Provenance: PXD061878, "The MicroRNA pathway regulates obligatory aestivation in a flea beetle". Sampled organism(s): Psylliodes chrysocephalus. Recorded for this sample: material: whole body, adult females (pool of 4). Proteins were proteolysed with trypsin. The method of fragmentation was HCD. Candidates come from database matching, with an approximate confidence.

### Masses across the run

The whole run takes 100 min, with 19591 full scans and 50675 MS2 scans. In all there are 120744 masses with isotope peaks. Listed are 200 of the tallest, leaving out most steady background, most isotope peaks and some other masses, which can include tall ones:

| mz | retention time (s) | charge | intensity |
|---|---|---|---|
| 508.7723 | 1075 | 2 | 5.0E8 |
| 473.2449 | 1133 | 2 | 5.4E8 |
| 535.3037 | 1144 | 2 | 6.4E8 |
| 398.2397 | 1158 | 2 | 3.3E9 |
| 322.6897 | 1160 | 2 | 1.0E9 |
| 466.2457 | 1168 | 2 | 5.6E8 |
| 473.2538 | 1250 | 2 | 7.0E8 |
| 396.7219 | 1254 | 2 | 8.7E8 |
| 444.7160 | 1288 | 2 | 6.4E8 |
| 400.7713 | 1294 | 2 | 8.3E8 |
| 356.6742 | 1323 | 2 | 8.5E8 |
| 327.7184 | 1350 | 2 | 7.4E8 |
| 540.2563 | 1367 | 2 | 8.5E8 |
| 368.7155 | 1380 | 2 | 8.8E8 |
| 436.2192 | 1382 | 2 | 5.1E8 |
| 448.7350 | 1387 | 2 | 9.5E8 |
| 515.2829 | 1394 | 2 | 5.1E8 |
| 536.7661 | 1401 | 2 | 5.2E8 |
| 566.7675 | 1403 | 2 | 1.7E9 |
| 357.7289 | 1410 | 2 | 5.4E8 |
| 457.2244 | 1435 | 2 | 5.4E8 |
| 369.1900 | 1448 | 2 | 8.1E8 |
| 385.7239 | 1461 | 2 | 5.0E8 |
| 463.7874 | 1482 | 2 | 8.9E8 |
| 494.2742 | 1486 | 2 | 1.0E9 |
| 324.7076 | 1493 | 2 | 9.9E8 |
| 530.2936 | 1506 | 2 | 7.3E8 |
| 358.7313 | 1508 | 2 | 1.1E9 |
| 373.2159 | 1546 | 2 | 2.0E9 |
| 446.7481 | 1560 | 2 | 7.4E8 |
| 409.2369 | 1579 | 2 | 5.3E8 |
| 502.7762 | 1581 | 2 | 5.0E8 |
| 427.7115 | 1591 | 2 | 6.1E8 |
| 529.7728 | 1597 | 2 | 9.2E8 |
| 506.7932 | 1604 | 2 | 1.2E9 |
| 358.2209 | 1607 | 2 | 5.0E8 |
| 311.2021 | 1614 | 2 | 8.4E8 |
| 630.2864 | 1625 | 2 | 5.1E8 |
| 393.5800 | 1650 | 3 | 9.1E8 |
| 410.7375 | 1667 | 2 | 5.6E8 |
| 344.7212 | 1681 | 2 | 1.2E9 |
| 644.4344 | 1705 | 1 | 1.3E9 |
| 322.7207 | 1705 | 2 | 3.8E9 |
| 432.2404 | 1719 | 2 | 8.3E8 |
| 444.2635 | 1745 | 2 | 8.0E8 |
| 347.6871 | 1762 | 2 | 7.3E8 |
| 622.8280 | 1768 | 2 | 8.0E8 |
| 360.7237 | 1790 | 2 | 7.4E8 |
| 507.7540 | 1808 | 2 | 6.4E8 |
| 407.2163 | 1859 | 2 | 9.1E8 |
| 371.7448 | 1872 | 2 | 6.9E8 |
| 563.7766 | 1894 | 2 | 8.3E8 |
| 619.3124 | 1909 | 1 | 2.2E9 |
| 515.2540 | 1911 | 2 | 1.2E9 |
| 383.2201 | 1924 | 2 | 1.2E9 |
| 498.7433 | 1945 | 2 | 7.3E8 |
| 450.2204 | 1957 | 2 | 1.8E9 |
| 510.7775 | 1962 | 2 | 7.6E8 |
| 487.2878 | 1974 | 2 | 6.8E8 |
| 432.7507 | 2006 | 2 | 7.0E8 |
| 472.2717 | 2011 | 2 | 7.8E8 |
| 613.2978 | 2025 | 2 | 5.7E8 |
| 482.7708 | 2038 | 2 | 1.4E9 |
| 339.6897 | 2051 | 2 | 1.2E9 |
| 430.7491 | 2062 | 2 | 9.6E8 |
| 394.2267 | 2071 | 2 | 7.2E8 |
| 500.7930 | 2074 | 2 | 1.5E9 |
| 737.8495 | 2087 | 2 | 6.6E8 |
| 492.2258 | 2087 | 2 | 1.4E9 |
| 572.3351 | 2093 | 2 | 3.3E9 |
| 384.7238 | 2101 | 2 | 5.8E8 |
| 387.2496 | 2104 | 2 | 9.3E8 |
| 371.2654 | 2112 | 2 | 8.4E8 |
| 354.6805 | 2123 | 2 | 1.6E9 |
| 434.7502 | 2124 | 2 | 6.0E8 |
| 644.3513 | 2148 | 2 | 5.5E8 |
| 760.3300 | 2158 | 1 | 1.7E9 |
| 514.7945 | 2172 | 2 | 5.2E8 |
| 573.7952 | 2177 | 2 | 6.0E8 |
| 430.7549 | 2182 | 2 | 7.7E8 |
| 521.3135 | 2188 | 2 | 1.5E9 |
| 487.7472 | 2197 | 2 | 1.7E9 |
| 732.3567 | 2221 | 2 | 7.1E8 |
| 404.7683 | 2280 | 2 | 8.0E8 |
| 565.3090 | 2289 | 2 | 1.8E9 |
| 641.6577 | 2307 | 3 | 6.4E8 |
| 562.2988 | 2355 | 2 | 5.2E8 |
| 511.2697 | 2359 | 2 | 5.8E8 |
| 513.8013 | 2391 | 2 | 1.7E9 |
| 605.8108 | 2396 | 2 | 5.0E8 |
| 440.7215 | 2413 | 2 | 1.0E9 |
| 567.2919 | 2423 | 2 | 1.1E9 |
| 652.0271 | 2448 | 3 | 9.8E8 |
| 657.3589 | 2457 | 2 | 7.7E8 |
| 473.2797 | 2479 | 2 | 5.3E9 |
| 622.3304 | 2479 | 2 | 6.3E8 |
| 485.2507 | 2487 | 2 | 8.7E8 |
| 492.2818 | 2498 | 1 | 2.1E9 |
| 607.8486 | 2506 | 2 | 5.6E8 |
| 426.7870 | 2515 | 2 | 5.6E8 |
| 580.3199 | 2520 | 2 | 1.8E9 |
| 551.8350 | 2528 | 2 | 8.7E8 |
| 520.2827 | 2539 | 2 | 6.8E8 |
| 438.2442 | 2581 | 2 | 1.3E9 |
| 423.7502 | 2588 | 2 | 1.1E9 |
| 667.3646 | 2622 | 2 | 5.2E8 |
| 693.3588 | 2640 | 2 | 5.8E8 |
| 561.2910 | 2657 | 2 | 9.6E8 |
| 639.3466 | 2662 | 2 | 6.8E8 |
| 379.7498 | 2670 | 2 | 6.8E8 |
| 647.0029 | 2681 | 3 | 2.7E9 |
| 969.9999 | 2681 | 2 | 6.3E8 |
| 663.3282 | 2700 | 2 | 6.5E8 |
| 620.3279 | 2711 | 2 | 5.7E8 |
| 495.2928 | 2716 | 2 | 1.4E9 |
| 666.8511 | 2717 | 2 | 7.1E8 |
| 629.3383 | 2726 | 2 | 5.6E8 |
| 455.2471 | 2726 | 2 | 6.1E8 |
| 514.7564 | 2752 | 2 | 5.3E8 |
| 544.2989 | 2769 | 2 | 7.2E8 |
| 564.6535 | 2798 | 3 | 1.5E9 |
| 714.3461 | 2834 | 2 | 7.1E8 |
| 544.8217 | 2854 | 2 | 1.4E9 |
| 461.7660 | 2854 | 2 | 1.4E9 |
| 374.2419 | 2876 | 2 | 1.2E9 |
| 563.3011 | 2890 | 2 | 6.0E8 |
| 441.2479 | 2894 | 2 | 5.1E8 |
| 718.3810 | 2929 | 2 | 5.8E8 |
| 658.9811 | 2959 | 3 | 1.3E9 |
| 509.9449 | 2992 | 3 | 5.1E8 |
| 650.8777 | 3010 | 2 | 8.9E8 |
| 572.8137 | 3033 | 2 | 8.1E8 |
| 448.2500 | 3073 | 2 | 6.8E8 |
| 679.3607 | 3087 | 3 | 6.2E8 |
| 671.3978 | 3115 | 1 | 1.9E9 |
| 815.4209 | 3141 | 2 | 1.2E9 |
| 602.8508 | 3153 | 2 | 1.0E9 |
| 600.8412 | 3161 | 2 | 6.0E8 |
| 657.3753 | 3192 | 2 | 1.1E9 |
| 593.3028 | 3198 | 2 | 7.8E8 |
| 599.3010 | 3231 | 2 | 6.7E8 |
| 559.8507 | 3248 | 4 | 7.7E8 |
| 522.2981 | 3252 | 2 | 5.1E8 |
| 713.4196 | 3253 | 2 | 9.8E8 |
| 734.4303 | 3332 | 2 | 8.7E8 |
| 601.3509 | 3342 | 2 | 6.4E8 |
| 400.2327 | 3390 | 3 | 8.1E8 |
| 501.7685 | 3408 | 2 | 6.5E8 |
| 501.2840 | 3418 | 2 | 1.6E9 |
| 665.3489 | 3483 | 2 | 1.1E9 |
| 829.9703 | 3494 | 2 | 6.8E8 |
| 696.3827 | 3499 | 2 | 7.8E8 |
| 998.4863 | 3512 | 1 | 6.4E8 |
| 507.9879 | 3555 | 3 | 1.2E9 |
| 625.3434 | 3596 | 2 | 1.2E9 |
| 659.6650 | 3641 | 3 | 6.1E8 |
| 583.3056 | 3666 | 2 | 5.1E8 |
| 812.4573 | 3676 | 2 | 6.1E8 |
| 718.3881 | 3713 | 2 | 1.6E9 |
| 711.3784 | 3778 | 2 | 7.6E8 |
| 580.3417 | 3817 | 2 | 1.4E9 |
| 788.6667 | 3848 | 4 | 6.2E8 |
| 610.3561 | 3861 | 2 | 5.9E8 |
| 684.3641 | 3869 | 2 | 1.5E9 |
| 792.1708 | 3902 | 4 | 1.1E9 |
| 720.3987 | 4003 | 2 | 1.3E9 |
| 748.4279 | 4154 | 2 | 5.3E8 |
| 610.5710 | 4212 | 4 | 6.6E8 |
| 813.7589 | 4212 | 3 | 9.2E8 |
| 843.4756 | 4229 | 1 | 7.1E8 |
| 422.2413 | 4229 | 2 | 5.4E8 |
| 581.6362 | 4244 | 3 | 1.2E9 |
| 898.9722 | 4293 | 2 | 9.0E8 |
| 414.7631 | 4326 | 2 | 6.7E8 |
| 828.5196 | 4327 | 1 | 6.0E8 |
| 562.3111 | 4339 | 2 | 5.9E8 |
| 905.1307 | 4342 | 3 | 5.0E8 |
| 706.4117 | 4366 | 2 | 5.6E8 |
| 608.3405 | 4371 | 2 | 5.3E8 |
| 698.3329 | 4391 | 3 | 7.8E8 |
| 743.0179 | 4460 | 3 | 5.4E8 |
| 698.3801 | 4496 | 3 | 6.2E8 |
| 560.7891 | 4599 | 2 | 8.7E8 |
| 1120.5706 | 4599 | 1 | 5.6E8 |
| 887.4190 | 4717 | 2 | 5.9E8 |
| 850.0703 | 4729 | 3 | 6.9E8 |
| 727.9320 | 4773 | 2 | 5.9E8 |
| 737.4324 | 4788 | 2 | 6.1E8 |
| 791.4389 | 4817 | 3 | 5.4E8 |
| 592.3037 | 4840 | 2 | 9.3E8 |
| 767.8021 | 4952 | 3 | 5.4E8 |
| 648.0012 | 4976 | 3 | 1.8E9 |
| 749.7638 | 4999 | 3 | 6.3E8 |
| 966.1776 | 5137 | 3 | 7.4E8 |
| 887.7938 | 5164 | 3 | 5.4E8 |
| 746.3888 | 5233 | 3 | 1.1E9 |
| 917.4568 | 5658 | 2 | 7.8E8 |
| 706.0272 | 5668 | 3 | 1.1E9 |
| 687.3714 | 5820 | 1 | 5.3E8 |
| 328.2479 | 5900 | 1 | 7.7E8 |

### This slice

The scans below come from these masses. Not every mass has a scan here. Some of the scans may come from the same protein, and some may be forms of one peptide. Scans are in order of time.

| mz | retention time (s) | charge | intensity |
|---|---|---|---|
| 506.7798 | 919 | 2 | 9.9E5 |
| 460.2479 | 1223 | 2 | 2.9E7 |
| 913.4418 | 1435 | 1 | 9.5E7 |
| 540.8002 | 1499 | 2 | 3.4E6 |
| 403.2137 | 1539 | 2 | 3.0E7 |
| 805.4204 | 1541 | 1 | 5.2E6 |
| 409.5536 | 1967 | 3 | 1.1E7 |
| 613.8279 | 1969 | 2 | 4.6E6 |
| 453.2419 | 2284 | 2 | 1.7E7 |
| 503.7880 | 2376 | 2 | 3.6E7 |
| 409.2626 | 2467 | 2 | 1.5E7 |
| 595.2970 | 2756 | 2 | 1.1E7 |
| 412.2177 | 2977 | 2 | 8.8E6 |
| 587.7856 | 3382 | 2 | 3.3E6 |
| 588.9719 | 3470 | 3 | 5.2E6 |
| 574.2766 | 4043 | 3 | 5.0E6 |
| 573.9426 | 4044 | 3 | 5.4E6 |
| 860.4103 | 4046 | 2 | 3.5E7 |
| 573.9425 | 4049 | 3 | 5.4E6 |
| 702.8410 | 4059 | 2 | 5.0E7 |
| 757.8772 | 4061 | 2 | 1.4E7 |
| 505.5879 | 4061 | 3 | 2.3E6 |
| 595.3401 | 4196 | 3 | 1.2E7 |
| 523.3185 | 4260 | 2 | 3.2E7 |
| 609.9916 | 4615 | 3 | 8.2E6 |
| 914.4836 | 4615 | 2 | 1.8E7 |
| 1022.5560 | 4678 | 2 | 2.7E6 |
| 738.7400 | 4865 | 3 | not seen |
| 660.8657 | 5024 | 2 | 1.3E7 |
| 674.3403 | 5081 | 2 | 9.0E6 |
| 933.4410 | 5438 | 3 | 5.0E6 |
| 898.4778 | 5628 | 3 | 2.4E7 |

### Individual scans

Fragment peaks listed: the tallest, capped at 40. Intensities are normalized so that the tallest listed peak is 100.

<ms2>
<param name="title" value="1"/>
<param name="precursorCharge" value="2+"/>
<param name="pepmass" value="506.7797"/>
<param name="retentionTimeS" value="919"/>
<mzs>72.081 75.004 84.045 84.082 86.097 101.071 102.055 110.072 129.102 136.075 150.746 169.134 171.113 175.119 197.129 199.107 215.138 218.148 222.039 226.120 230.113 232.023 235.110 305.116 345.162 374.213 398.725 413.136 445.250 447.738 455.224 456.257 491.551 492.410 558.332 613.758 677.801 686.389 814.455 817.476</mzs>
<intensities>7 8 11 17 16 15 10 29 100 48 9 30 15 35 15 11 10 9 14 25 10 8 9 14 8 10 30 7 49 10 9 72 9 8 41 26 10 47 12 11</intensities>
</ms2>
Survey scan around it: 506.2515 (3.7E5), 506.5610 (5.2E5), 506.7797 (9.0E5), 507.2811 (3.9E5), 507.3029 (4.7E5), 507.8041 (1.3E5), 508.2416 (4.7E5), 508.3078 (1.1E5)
Sequence: TPQQIAAQR
Match confidence: 0.99
Protein: V-SNARE coiled-coil homology domain-containing protein (PSYICH_LOCUS12302, A0A9P0GJU4)
Peak annotations:
Q-NH3 immonium	84.045
L/I immonium	86.097
Q immonium	101.071
a2	171.113
y1	175.119
b2	199.107
y3	374.213
y4	445.250
y8-NH3++	447.738
b4	455.224
y8++	456.257
y5	558.332
y6	686.389
y7	814.455

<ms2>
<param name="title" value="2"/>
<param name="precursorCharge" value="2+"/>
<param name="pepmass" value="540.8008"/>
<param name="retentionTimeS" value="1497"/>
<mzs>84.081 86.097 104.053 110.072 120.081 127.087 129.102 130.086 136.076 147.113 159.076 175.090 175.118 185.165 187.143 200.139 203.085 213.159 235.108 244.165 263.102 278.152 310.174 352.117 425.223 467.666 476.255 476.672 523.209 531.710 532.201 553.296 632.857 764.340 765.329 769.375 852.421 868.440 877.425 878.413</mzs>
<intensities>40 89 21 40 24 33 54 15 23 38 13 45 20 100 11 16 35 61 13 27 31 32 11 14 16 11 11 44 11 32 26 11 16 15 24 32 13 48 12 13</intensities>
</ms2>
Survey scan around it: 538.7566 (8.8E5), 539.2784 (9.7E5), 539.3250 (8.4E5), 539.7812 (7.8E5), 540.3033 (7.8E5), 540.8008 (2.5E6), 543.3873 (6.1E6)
Sequence: LVVTDATYAK
Match confidence: 0.85
Runners-up: another sequence or form (0.15)
Protein: Cytochrome P450 (PSYICH_LOCUS15436, A0A9P0DF42)
Peak annotations:
K-NH3 immonium	84.081
L/I immonium	86.097
y1-H2O	129.102
y1-NH3	130.086
Y immonium	136.076
y1	147.113
a2	185.165
y2-H2O	200.139
b2	213.159
y5	553.296
y7	769.375
y8	868.440

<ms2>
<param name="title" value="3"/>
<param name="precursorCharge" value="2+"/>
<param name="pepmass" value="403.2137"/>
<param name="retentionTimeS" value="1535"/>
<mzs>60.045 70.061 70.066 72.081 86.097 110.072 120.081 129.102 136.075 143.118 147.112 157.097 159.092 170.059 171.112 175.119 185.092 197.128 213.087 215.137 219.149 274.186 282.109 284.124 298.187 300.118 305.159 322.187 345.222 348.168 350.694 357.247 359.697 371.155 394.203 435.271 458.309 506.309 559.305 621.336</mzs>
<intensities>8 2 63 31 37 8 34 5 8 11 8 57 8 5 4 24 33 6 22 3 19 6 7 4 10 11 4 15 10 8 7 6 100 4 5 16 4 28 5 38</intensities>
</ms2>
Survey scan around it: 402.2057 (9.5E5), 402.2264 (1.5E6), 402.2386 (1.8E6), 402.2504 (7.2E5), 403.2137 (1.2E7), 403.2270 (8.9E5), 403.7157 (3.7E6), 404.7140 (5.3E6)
Sequence: SPDAIFR
Match confidence: 0.99
Protein: Cytochrome P450 (PSYICH_LOCUS15436, A0A9P0DF42)
Peak annotations:
a1	60.045
P immonium	70.066
L/I immonium	86.097
F immonium	120.081
a2	157.097
y1	175.119
b2	185.092
internal PD	213.087
b3-H2O	282.109
internal PDA	284.124
b3	300.118
y2-NH3	305.159
y2	322.187
y6-H2O++	350.694
y6++	359.697
b4	371.155
y3	435.271
y4	506.309
y5	621.336

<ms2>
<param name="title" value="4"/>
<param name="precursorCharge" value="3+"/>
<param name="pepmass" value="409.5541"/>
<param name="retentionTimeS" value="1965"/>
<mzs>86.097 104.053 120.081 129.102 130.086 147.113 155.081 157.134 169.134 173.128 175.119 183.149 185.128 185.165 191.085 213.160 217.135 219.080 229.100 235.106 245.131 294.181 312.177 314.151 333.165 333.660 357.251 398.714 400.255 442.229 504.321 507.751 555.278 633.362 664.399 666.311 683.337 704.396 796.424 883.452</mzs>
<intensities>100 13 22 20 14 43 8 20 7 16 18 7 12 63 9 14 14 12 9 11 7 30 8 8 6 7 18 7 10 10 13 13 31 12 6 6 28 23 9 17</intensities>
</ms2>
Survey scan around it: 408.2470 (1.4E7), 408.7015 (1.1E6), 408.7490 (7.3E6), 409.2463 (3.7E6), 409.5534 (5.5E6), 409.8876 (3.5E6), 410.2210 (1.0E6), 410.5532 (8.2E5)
Sequence: VIMSIQGWHR
Match confidence: 0.99
Protein: Cytochrome P450 (PSYICH_LOCUS15436, A0A9P0DF42)
Peak annotations:
L/I immonium	86.097
M immonium	104.053
y1	175.119
a2	185.165
internal MS-CO	191.085
b2	213.160
internal IM-CO	217.135
internal MS	219.080
internal IM	245.131
y2	312.177
y5-NH3++	333.660
y6++	398.714
y7++	442.229
y8++	507.751
y4	555.278
y5-NH3	666.311
y5	683.337
y6	796.424
y7	883.452

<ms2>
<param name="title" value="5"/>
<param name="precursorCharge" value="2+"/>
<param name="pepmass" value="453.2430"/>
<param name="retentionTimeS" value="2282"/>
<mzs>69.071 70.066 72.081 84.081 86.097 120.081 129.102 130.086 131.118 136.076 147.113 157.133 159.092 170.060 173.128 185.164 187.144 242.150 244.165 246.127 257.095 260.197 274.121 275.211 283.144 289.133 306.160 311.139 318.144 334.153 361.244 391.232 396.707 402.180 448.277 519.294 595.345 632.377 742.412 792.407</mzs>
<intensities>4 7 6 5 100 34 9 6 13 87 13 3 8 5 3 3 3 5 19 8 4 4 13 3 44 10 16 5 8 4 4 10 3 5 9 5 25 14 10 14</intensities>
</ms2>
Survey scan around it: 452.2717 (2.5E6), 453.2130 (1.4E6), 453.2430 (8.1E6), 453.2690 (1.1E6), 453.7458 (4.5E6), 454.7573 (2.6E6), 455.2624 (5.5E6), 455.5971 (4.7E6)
Sequence: YFFSTIK
Match confidence: 0.99
Protein: Cytochrome P450 (PSYICH_LOCUS15436, A0A9P0DF42)
Peak annotations:
K-NH3 immonium	84.081
L/I immonium	86.097
F immonium	120.081
y1-H2O	129.102
y1-NH3	130.086
Y immonium	136.076
y1	147.113
y2	260.197
a2	283.144
b2	311.139
y3	361.244
y4	448.277
y5	595.345
y6	742.412
Apparently also in the isolation window: IC(+57.02)IQFPK [z=2] - y2 244.165, b2 274.121, y3 391.232, y4 519.294, y5 632.377, y6 792.407

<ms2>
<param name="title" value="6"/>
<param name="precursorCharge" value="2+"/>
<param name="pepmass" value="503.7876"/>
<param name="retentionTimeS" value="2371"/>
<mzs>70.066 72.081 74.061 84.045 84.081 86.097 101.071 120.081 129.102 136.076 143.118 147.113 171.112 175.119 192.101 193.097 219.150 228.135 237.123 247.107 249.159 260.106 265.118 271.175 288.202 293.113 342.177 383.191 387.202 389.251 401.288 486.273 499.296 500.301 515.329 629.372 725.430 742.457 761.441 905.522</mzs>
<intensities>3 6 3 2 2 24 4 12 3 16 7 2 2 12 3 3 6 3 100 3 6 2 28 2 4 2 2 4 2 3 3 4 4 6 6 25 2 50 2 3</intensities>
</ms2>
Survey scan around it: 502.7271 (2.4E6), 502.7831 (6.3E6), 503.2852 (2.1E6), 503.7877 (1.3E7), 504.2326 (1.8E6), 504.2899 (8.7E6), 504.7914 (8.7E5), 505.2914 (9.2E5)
Sequence: TYLNNLLR
Match confidence: 0.99
Protein: Uncharacterized protein (PSYICH_LOCUS9591, A0A9P0GGQ3)
Peak annotations:
a1	74.061
L/I immonium	86.097
Y immonium	136.076
y1	175.119
internal LN	228.135
a2	237.123
b2-H2O	247.107
b2	265.118
y2-NH3	271.175
y2	288.202
internal LNN	342.177
y3	401.288
y4	515.329
y5	629.372
y6-NH3	725.430
y6	742.457
y7	905.522

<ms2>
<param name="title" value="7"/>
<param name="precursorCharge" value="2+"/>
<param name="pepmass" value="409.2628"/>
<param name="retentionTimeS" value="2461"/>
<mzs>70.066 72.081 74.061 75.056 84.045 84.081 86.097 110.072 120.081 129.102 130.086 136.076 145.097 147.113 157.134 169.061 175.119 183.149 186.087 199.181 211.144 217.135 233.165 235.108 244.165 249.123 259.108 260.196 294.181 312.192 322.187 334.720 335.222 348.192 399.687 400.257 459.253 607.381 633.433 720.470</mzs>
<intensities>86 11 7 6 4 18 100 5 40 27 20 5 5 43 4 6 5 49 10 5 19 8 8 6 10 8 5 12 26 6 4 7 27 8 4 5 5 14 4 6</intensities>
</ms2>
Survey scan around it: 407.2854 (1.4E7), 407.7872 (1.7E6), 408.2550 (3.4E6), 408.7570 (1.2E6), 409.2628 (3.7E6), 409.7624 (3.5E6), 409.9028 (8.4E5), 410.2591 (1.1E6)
Sequence: PLTFVLK
Match confidence: 0.99
Protein: Cytochrome P450 (PSYICH_LOCUS15436, A0A9P0DF42)
Peak annotations:
P immonium	70.066
V immonium	72.081
T immonium	74.061
K-NH3 immonium	84.081
L/I immonium	86.097
F immonium	120.081
y1-H2O	129.102
y1-NH3	130.086
y1	147.113
a2	183.149
b2	211.144
internal TF	249.123
y2	260.196
b3-H2O	294.181
b3	312.192
internal TFV	348.192
precursor-H2O++	400.257
y5	607.381
y6	720.470

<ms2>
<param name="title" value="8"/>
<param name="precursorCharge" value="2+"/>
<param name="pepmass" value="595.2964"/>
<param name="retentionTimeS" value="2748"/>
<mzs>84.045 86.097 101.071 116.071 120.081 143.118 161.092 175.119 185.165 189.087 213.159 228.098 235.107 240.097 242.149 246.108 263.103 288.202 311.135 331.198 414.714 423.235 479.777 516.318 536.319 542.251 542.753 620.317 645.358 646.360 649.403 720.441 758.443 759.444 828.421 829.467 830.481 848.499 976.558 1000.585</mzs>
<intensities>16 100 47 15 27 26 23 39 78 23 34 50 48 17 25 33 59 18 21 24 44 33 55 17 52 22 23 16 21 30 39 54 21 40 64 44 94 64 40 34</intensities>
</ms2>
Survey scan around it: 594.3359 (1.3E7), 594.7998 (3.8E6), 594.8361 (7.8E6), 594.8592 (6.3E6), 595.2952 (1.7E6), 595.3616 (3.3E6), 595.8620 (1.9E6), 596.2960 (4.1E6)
Sequence: DFVPEALENR
Match confidence: 0.90
Protein: Cytochrome P450 (PSYICH_LOCUS15436, A0A9P0DF42)
Peak annotations:
E-H2O immonium	84.045
L/I immonium	86.097
F immonium	120.081
y1	175.119
a2	235.107
b2	263.103
y7++	414.714
y7	828.421
Apparently also in the isolation window: VLQQAIITFR [z=2] - b2 213.159, y3 423.235, y4 536.319, y5 649.403, y6 720.441, y7 848.499, y8 976.558

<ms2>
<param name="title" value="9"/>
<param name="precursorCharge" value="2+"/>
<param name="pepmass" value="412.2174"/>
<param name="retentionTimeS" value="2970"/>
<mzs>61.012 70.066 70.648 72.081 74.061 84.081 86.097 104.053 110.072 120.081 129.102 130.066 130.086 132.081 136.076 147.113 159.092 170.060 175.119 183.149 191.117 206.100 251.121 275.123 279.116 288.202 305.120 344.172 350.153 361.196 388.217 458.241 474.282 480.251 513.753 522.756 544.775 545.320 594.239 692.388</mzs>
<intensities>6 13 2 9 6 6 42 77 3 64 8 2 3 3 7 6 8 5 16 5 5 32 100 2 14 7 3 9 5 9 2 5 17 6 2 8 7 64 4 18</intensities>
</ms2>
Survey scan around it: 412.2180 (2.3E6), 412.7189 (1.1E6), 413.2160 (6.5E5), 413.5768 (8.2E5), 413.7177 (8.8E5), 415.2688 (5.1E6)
Sequence: MFAGNKR
Match confidence: 0.45
Runners-up: another sequence or form (0.55)
Protein: RanBP2-type domain-containing protein (PSYICH_LOCUS1964, A0A9P0CBG9), if the peptide is right
Peak annotations:
K-NH3 immonium	84.081
M immonium	104.053
F immonium	120.081
y1	175.119
a2	251.121
b2	279.116
b3	350.153
y4	474.282
y5	545.320
y6	692.388

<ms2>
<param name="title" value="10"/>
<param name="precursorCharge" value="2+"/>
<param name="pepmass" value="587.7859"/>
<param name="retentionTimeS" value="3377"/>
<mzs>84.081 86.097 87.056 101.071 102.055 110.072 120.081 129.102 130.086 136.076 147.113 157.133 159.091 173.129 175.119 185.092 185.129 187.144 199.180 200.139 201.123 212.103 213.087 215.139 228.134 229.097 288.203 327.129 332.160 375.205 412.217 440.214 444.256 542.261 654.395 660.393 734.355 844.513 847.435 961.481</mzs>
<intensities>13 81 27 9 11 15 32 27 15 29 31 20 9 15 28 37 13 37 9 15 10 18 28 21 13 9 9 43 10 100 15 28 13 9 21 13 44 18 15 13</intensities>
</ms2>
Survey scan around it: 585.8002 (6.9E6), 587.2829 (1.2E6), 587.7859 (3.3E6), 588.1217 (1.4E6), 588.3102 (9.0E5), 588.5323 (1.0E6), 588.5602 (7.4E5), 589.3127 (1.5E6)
Sequence: DPNLFPDPMK isolated at M+1
Match confidence: 0.99
Protein: Cytochrome P450 (PSYICH_LOCUS15436, A0A9P0DF42)
Peak annotations:
K-NH3 immonium	84.081
L/I immonium	86.097
N immonium	87.056
F immonium	120.081
y1-H2O	129.102
y1-NH3	130.086
y1	147.113
a2	185.092
internal NL-CO	200.139
internal PN	212.103
b2	213.087
internal NL	228.134
b3	327.129
y3	375.205
a4	412.217
b4	440.214
y6	734.355
y7	847.435
y8	961.481

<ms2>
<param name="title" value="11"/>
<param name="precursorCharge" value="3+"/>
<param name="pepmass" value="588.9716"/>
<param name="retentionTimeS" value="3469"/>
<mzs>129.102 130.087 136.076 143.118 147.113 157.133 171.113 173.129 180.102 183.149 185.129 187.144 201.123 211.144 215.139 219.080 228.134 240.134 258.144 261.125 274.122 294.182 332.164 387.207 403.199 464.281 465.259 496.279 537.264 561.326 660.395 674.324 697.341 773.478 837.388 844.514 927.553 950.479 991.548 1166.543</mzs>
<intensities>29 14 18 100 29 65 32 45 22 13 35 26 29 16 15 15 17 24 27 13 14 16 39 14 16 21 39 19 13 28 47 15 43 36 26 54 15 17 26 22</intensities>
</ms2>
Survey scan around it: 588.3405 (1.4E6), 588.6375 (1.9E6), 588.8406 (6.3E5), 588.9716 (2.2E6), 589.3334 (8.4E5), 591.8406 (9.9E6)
Sequence: GISLGGLSEIYHNEFK isolated at M+1
Match confidence: 0.99
Protein: Cytochrome P450 (PSYICH_LOCUS15436, A0A9P0DF42)
Peak annotations:
y1-H2O	129.102
y1-NH3	130.087
Y immonium	136.076
a2	143.118
y1	147.113
b2	171.113
internal LGG	228.134
b3-H2O	240.134
b3	258.144
y2	294.182
y4	537.264
y5	674.324
y12++	697.341
y6	837.388
y7	950.479
y9	1166.543

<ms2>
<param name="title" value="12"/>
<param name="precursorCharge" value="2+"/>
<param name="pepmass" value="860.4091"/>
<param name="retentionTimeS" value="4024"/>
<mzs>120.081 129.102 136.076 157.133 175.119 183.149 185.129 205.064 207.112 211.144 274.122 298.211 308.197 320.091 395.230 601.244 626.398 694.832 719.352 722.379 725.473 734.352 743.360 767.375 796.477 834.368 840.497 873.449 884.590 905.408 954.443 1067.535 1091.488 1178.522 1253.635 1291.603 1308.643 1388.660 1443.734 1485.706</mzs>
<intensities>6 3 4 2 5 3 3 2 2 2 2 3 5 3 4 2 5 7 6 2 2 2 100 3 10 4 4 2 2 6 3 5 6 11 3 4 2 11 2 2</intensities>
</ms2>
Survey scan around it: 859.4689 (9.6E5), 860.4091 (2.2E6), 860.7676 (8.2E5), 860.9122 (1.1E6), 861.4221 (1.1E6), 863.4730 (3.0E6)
Sequence: FSPPISWADQWTER
Match confidence: 0.99
Protein: Uncharacterized protein (PSYICH_LOCUS9591, A0A9P0GGQ3)
Peak annotations:
F immonium	120.081
y1	175.119
internal PI-CO	183.149
a2	207.112
internal PI	211.144
internal PPI	308.197
internal SPPI	395.230
y11++	694.832
y5	719.352
y12-H2O++	734.352
y12++	743.360
y6	834.368
y7	905.408
y8	1091.488
y9	1178.522
y10	1291.603
y11	1388.660
y12	1485.706

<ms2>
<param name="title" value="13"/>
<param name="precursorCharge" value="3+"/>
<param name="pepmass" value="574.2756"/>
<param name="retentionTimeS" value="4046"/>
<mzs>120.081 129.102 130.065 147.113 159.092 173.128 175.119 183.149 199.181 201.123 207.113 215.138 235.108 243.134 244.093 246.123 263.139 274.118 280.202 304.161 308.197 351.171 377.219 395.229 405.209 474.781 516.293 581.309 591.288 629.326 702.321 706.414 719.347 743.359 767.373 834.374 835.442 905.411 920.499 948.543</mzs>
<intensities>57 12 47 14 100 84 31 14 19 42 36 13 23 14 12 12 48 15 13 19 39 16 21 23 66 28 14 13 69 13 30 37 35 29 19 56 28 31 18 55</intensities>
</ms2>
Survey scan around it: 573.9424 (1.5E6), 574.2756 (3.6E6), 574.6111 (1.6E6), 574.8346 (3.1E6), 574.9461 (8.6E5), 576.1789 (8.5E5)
Sequence: FSPPISWADQWTER isolated at M+1
Match confidence: 0.99
Protein: Uncharacterized protein (PSYICH_LOCUS9591, A0A9P0GGQ3)
Peak annotations:
F immonium	120.081
W immonium	159.092
internal IS-CO	173.128
y1	175.119
internal IS	201.123
a2	207.113
b2	235.108
internal DQ	244.093
internal SW-CO	246.123
internal SW	274.118
y2	304.161
internal PPI	308.197
y5-H2O++	351.171
internal SPPI	395.229
y3	405.209
internal PPISW	581.309
y4	591.288
b6	629.326
y5-NH3	702.321
y5	719.347
y12++	743.359
y6	834.374
y7	905.411

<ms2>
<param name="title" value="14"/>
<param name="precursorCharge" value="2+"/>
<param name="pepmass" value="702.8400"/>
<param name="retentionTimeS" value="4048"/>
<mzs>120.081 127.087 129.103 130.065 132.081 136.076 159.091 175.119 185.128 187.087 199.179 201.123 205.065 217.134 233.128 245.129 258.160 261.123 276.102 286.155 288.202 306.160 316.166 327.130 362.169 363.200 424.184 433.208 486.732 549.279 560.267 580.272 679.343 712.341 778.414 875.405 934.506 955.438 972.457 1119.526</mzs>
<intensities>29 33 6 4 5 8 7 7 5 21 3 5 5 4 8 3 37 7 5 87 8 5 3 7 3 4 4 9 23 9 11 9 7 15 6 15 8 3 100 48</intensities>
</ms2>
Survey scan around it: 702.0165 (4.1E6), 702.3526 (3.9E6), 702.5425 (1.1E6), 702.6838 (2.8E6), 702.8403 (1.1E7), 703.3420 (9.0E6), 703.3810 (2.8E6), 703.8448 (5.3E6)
Sequence: VWFPYYWSTR
Match confidence: 0.99
Protein: Uncharacterized protein (PSYICH_LOCUS9591, A0A9P0GGQ3)
Peak annotations:
F immonium	120.081
Y immonium	136.076
W immonium	159.091
y1	175.119
internal FP-CO	217.134
internal PY-CO	233.128
internal FP	245.129
a2	258.160
internal PY	261.123
b2	286.155
y3	363.200
internal PYY	424.184
y7++	486.732
y4	549.279
y8++	560.267
y5	712.341
y6	875.405
y7-NH3	955.438
y7	972.457
y8	1119.526

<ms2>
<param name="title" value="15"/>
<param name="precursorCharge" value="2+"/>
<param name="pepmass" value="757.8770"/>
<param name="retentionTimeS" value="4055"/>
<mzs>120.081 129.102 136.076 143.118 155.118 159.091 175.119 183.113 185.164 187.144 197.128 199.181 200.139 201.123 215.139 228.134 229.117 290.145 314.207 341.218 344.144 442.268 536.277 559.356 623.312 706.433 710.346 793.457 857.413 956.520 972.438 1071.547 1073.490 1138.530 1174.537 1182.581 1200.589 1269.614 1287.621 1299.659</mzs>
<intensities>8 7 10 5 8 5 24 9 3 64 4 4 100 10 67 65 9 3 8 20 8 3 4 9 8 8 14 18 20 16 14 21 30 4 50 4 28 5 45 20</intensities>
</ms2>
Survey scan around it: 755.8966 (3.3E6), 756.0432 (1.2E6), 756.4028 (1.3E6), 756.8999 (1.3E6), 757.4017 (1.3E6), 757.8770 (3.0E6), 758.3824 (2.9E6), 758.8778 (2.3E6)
Sequence: NILTTDFSSFVDR
Match confidence: 0.99
Protein: Cytochrome P450 (PSYICH_LOCUS15436, A0A9P0DF42)
Peak annotations:
F immonium	120.081
y1	175.119
a2	200.139
b2	228.134
y2	290.145
b3	341.218
b4	442.268
y4	536.277
y5	623.312
y6	710.346
y7	857.413
y8	972.438
y9	1073.490
y10	1174.537
y11-H2O	1269.614
y11	1287.621
Apparently also in the isolation window: TLVEDYSFGTLLR [z=2] - b2 215.139, b3 314.207, y5 559.356, y7 793.457, y8 956.520, y9 1071.547, y10 1200.589, y11 1299.659

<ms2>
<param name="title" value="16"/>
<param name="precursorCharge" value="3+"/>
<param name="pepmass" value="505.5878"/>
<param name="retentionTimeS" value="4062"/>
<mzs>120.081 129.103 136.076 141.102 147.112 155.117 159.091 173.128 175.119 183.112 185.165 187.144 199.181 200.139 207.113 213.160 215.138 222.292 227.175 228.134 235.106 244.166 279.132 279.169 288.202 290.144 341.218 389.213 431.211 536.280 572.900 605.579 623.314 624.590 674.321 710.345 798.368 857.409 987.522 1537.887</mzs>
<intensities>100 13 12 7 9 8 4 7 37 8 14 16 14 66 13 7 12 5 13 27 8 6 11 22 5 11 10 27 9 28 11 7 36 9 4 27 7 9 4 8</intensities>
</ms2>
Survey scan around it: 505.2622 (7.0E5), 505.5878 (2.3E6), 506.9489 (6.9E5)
Same neutral mass as scan 15, at another charge and at about the same time. The peaks in common include scan 15's b2, b3, y1, y2, y4, y5, y6 and y7.
Sequence: NILTTDFSSFVDR
Match confidence: 0.99
Protein: Cytochrome P450 (PSYICH_LOCUS15436, A0A9P0DF42)
Peak annotations:
F immonium	120.081
y1	175.119
internal LT-CO	187.144
internal IL-CO	199.181
a2	200.139
internal FS-CO	207.113
internal LT	215.138
internal IL	227.175
b2	228.134
internal FS	235.106
y2	290.144
b3	341.218
y3	389.213
internal LTTD	431.211
y4	536.280
y5	623.314
y6	710.345
y7	857.409

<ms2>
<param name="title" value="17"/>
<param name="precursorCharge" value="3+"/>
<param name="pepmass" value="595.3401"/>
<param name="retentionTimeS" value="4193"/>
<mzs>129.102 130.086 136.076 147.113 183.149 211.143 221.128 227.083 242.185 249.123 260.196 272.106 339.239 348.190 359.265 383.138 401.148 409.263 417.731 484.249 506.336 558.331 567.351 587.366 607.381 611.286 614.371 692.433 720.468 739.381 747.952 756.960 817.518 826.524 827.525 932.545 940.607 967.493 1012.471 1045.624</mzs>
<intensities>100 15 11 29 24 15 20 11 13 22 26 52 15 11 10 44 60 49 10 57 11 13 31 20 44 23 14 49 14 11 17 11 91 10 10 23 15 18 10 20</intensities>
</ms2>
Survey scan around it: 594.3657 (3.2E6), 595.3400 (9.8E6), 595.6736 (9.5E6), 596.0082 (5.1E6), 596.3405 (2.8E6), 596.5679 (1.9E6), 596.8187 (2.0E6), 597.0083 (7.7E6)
Compared with scan 7, this peptide measures about 966.49 Da heavier. Recurring here: that scan's y1, y2, y5 and y6.
Sequence: C(+39.99)KEPLKLDPLTFVLK
Match confidence: 0.75
Runners-up: another sequence or form (0.25)
Protein: Cytochrome P450 (PSYICH_LOCUS15436, A0A9P0DF42), if the peptide is right
Peak annotations:
y1-H2O	129.102
y1-NH3	130.086
y1	147.113
internal PL-CO	183.149
internal PL	211.143
internal TF-CO	221.128
y2-H2O	242.185
internal TF	249.123
y2	260.196
b2	272.106
internal PLK	339.239
internal TFV	348.190
y3	359.265
b3-H2O	383.138
b3	401.148
y7++	409.263
b7-H2O++	417.731
b8++	484.249
y4	506.336
internal PLTFV	558.331
internal PLKLD	567.351
y10++	587.366
y5	607.381
b5	611.286
y12++	692.433
y6	720.468
b6	739.381
y13-H2O++	747.952
y13++	756.960
y7	817.518
y8	932.545
b8	967.493
y9	1045.624

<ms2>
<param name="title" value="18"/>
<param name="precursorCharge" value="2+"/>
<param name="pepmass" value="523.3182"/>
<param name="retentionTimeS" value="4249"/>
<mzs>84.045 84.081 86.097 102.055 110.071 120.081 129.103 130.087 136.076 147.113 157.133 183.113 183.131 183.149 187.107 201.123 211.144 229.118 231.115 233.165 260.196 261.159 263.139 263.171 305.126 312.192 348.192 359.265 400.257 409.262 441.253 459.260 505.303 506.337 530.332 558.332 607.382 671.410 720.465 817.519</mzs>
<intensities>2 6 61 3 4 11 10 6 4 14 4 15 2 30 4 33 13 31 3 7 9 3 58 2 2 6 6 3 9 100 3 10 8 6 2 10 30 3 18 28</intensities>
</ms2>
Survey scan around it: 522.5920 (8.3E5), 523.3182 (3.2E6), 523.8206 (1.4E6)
Relative to scan 7, this peptide measures about 228.11 Da heavier. The peaks in common include that scan's y1, y2, y5 and y6.
Sequence: LDPLTFVLK
Match confidence: 0.99
Protein: Cytochrome P450 (PSYICH_LOCUS15436, A0A9P0DF42)
Peak annotations:
K-NH3 immonium	84.081
L/I immonium	86.097
F immonium	120.081
y1-H2O	129.103
y1-NH3	130.087
y1	147.113
internal PL-CO	183.149
a2	201.123
internal PL	211.144
b2	229.118
y2	260.196
internal PLT	312.192
internal TFV	348.192
y3	359.265
y7-H2O++	400.257
y7++	409.262
internal PLTF	459.260
y4	506.337
internal PLTFV	558.332
y5	607.382
internal PLTFVL	671.410
y6	720.465
y7	817.519

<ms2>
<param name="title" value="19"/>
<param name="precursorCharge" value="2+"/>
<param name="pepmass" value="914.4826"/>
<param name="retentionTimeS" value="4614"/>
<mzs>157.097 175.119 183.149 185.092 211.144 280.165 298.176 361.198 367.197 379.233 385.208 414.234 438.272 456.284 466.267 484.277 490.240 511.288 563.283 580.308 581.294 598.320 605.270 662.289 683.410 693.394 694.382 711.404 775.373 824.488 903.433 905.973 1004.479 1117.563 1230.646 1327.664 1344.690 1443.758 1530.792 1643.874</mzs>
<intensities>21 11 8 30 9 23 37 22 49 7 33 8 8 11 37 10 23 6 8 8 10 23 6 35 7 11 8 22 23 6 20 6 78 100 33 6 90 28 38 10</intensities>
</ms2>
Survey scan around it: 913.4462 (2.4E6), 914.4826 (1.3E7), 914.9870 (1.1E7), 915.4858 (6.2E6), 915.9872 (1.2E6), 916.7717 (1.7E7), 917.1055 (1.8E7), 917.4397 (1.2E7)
Sequence: SPLSVNIITQLGDEWR
Match confidence: 0.99
Protein: Cytochrome P450 (PSYICH_LOCUS15436, A0A9P0DF42)
Peak annotations:
a2	157.097
y1	175.119
internal PL-CO	183.149
b2	185.092
internal PL	211.144
b3-H2O	280.165
b3	298.176
y2	361.198
b4-H2O	367.197
b4	385.208
internal LSVN	414.234
a5	456.284
b5-H2O	466.267
b5	484.277
y3	490.240
internal PLSVN	511.288
b6-H2O	580.308
b6-NH3	581.294
b6	598.320
y4	605.270
y5	662.289
a7	683.410
b7-H2O	693.394
b7-NH3	694.382
b7	711.404
y6	775.373
b8	824.488
y7	903.433
precursor-NH3++	905.973
y8	1004.479
y9	1117.563
y10	1230.646
y11-NH3	1327.664
y11	1344.690
y12	1443.758
y13	1530.792
y14	1643.874

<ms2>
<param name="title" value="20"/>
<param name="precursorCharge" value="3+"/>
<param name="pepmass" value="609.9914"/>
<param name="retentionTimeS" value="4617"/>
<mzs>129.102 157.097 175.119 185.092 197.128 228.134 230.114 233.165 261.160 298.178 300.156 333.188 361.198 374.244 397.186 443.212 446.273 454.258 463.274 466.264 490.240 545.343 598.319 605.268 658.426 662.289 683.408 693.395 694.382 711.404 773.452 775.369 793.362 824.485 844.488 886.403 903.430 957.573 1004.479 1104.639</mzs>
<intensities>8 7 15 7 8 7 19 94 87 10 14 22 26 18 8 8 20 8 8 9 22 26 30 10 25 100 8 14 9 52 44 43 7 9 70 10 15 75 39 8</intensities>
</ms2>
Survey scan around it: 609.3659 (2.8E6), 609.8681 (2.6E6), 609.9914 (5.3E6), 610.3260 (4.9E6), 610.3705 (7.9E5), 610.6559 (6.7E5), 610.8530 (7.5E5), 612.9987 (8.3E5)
The same neutral mass as scan 19, at another charge and at about the same time. Shared peaks include scan 19's y1, y2, y3, y4, y5, y6, y7 and y8.
Sequence: SPLSVNIITQLGDEWR
Match confidence: 0.99
Protein: Cytochrome P450 (PSYICH_LOCUS15436, A0A9P0DF42)
Peak annotations:
a2	157.097
y1	175.119
b2	185.092
internal NI	228.134
internal TQ	230.114
b3	298.178
y2	361.198
y7-H2O++	443.212
b5-H2O	466.264
y3	490.240
b6	598.319
y4	605.268
y5	662.289
a7	683.408
b7-H2O	693.395
b7-NH3	694.382
b7	711.404
y6	775.369
b8	824.485
y7-NH3	886.403
y7	903.430
y8	1004.479
Apparently also in the isolation window: LFLADIVLGTR [z=2] - b2 261.160, y3 333.188, b3 374.244, y4 446.273, y5 545.343, y6 658.426, y7 773.452, y8 844.488, y9 957.573, y10 1104.639

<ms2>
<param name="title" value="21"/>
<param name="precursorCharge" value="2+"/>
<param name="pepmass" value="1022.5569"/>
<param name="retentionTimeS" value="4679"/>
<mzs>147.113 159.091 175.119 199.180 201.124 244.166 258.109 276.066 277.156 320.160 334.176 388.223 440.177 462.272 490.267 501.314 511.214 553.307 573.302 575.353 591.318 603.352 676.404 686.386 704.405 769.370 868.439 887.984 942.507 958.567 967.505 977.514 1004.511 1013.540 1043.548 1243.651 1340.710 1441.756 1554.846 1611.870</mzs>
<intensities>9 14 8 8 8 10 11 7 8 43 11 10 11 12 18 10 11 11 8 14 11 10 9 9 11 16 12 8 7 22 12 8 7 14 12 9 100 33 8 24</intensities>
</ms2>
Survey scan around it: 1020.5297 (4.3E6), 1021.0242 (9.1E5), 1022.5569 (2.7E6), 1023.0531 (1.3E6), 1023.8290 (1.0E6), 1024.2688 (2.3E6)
Compared with scan 2, the neutral mass is about 963.51 Da heavier. The peaks in common include scan 2's y1, y5, y7 and y8.
Sequence: GVYLGLTPYLVVTDATYAK
Match confidence: 0.99
Protein: Cytochrome P450 (PSYICH_LOCUS15436, A0A9P0DF42)
Peak annotations:
y1	147.113
y2-NH3	201.124
internal YL	277.156
b3	320.160
internal YLG	334.176
a5	462.272
b5	490.267
y5	553.307
a6	575.353
b6	603.352
a7	676.404
b7-H2O	686.386
b7	704.405
y7	769.370
y8	868.439
y9	967.505
precursor-H2O++	1013.540
y11	1243.651
y12	1340.710
y13	1441.756
y14	1554.846
y15	1611.870

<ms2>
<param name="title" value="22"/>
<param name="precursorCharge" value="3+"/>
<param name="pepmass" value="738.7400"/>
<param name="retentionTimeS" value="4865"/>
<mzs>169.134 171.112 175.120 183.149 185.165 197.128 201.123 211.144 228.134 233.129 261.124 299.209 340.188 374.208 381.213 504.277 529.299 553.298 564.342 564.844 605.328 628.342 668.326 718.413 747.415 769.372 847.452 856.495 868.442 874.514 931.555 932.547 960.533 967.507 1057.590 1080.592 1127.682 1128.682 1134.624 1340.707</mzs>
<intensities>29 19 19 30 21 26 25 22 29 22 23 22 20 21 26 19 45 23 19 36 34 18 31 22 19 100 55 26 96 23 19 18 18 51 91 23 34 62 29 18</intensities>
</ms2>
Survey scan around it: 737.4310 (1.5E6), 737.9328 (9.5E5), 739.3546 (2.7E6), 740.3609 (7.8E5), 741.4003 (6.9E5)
Relative to scan 21, this peptide measures about 170.10 Da heavier. Recurring here: scan 21's y5, y7, y8, y9 and y12.
Sequence: LGGVYLGLTPYLVVTDATYAK
Match confidence: 0.99
Protein: Cytochrome P450 (PSYICH_LOCUS15436, A0A9P0DF42)
Peak annotations:
b2	171.112
y2-NH3	201.123
b3	228.134
internal PY-CO	233.129
internal PY	261.124
internal PYL	374.208
y3	381.213
y5	553.298
y6	668.326
y7	769.372
b9-H2O	856.495
y8	868.442
y9	967.507
y10	1080.592
b11	1134.624
y12	1340.707
Apparently also in the isolation window: SSFESMFDEVPIELTVTER [z=3] - y1 175.120, y4 504.277, y5 605.328, y6 718.413, y7 847.452, y8 960.533, y9 1057.590

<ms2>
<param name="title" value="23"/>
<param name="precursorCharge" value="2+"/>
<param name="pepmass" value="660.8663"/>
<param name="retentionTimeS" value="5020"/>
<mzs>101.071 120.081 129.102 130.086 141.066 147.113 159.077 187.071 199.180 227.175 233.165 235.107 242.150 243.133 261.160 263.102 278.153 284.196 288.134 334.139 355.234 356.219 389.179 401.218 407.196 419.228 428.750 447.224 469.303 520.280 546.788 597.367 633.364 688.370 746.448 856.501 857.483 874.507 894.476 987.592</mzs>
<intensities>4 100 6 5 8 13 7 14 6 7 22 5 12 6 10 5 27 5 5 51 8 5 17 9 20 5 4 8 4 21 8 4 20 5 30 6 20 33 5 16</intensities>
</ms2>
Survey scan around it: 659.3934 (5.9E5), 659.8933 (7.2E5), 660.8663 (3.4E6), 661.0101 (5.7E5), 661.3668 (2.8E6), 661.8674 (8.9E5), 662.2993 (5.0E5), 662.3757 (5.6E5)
Sequence: ADFLQLLIEMK
Match confidence: 0.99
Protein: Cytochrome P450 (PSYICH_LOCUS15436, A0A9P0DF42)
Peak annotations:
Q immonium	101.071
F immonium	120.081
y1-H2O	129.102
y1-NH3	130.086
y1	147.113
a2	159.077
b2	187.071
internal LL-CO	199.180
internal LL	227.175
internal FL-CO	233.165
internal DF-CO	235.107
internal LQ	242.150
internal IE	243.133
internal FL	261.160
internal DF	263.102
y2	278.153
b3	334.139
internal LQL	355.234
internal LIE	356.219
y3	407.196
a4	419.228
y7-H2O++	428.750
b4	447.224
internal LLIE	469.303
y4	520.280
y5	633.364
b6	688.370
y6	746.448
y7-H2O	856.501
y7-NH3	857.483
y7	874.507
y8	987.592

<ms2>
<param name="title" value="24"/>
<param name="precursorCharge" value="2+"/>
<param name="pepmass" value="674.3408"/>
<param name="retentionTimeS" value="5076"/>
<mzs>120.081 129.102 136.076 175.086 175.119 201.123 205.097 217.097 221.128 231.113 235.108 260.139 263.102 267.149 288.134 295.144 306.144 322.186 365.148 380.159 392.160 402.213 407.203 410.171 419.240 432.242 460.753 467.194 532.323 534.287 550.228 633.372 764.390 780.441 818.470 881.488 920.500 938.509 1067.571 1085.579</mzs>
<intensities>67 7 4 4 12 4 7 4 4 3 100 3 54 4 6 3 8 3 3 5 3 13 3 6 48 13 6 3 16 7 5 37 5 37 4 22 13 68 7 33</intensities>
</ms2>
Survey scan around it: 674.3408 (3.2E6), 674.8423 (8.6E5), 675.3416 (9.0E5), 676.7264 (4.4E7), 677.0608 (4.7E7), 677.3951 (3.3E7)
Sequence: DFFGTFTLPFR
Match confidence: 0.99
Protein: Cytochrome P450 (PSYICH_LOCUS15436, A0A9P0DF42)
Peak annotations:
F immonium	120.081
y1	175.119
internal FG	205.097
a2	235.108
b2	263.102
internal FF-CO	267.149
internal FGT-H2O	288.134
internal FF	295.144
internal FGT	306.144
y2	322.186
b3-H2O	392.160
y3-NH3	402.213
b3	410.171
y3	419.240
y7-H2O++	432.242
y8-H2O++	460.753
b4	467.194
y4	532.323
y9-H2O++	534.287
b5-H2O	550.228
y5	633.372
y6	780.441
y7	881.488
y8-H2O	920.500
y8	938.509
y9-H2O	1067.571
y9	1085.579

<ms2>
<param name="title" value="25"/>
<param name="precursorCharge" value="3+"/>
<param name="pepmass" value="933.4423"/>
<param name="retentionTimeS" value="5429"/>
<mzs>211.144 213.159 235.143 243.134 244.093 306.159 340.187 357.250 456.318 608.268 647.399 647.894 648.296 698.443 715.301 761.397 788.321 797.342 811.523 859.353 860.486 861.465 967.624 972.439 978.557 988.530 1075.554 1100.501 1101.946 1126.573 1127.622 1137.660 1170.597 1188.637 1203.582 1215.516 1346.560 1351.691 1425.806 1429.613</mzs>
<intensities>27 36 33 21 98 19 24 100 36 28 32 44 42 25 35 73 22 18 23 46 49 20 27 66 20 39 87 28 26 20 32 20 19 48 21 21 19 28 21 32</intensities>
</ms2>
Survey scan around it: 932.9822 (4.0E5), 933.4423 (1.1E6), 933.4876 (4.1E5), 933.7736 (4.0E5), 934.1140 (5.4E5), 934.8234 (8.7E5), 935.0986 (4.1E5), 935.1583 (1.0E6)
Sequence: HGDVTYDAIQDMTYLSQVLNEVMR
Match confidence: 0.99
Protein: Cytochrome P450 (PSYICH_LOCUS15436, A0A9P0DF42)
Peak annotations:
internal VL	213.159
internal QD	244.093
y2	306.159
b11++	608.268
b13-H2O++	715.301
y6	761.397
b7	788.321
b8	859.353
b9	972.439
y8	988.530
y9	1075.554
b10	1100.501
y10	1188.637
b11	1215.516
b12	1346.560
y11	1351.691
b13-H2O	1429.613

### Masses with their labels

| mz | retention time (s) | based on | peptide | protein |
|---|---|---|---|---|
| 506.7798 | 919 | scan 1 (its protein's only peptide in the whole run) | TPQQIAAQR | V-SNARE coiled-coil homology domain-containing protein (A0A9P0GJU4) (rests on one peptide) |
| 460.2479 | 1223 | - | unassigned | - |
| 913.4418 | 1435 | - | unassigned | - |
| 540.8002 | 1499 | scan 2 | LVVTDATYAK | Cytochrome P450 (A0A9P0DF42) |
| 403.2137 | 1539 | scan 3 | SPDAIFR | Cytochrome P450 (A0A9P0DF42) |
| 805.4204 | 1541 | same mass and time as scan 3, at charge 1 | SPDAIFR | Cytochrome P450 (A0A9P0DF42) |
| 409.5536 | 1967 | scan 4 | VIMSIQGWHR | Cytochrome P450 (A0A9P0DF42) |
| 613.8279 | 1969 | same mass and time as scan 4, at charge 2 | VIMSIQGWHR | Cytochrome P450 (A0A9P0DF42) |
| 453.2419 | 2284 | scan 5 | YFFSTIK | Cytochrome P450 (A0A9P0DF42) |
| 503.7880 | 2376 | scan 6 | TYLNNLLR | Uncharacterized protein (A0A9P0GGQ3) |
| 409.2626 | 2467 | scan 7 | PLTFVLK | Cytochrome P450 (A0A9P0DF42) |
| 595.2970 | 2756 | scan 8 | DFVPEALENR | Cytochrome P450 (A0A9P0DF42) |
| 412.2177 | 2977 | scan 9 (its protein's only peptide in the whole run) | MFAGNKR (only a guess) | RanBP2-type domain-containing protein (A0A9P0CBG9), if the peptide is right (rests on one peptide) |
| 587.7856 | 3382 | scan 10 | DPNLFPDPMK isolated at M+1 | Cytochrome P450 (A0A9P0DF42) |
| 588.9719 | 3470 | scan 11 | GISLGGLSEIYHNEFK isolated at M+1 | Cytochrome P450 (A0A9P0DF42) |
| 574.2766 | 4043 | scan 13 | FSPPISWADQWTER isolated at M+1 | Uncharacterized protein (A0A9P0GGQ3) |
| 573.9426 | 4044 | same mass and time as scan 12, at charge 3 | FSPPISWADQWTER | Uncharacterized protein (A0A9P0GGQ3) |
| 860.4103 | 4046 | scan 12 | FSPPISWADQWTER | Uncharacterized protein (A0A9P0GGQ3) |
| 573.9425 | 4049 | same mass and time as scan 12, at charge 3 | FSPPISWADQWTER | Uncharacterized protein (A0A9P0GGQ3) |
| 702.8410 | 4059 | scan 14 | VWFPYYWSTR | Uncharacterized protein (A0A9P0GGQ3) |
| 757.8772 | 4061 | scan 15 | NILTTDFSSFVDR | Cytochrome P450 (A0A9P0DF42) |
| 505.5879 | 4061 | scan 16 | NILTTDFSSFVDR | Cytochrome P450 (A0A9P0DF42) |
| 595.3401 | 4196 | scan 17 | C(+39.99)KEPLKLDPLTFVLK (uncertain) | Cytochrome P450 (A0A9P0DF42), if the peptide is right |
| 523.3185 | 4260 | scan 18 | LDPLTFVLK | Cytochrome P450 (A0A9P0DF42) |
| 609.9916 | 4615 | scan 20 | SPLSVNIITQLGDEWR | Cytochrome P450 (A0A9P0DF42) |
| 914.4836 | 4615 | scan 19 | SPLSVNIITQLGDEWR | Cytochrome P450 (A0A9P0DF42) |
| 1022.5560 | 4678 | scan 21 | GVYLGLTPYLVVTDATYAK | Cytochrome P450 (A0A9P0DF42) |
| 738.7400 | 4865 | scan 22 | LGGVYLGLTPYLVVTDATYAK | Cytochrome P450 (A0A9P0DF42) |
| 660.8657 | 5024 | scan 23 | ADFLQLLIEMK | Cytochrome P450 (A0A9P0DF42) |
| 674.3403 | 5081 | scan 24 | DFFGTFTLPFR | Cytochrome P450 (A0A9P0DF42) |
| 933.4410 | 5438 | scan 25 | HGDVTYDAIQDMTYLSQVLNEVMR | Cytochrome P450 (A0A9P0DF42) |
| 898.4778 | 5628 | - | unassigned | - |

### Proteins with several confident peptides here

- Scans 2, 3, 4, 5, 7, 8, 10, 11, 15, 16, 18, 19, 20, 21, 22, 23, 24 and 25: 16 peptides of Cytochrome P450 (PSYICH_LOCUS15436, A0A9P0DF42). These scans cover residues 57-72, 78-111, 119-134, 151-157, 206-212, 217-227, 258-267, 275-285, 343-366, 397-416 and 477-485 of its 498 residues. Scan 17 may belong here too.
- Scans 6, 12, 13 and 14: 3 peptides of Uncharacterized protein (PSYICH_LOCUS9591, A0A9P0GGQ3). These scans cover residues 58-65, 101-114 and 117-126 of its 153 residues.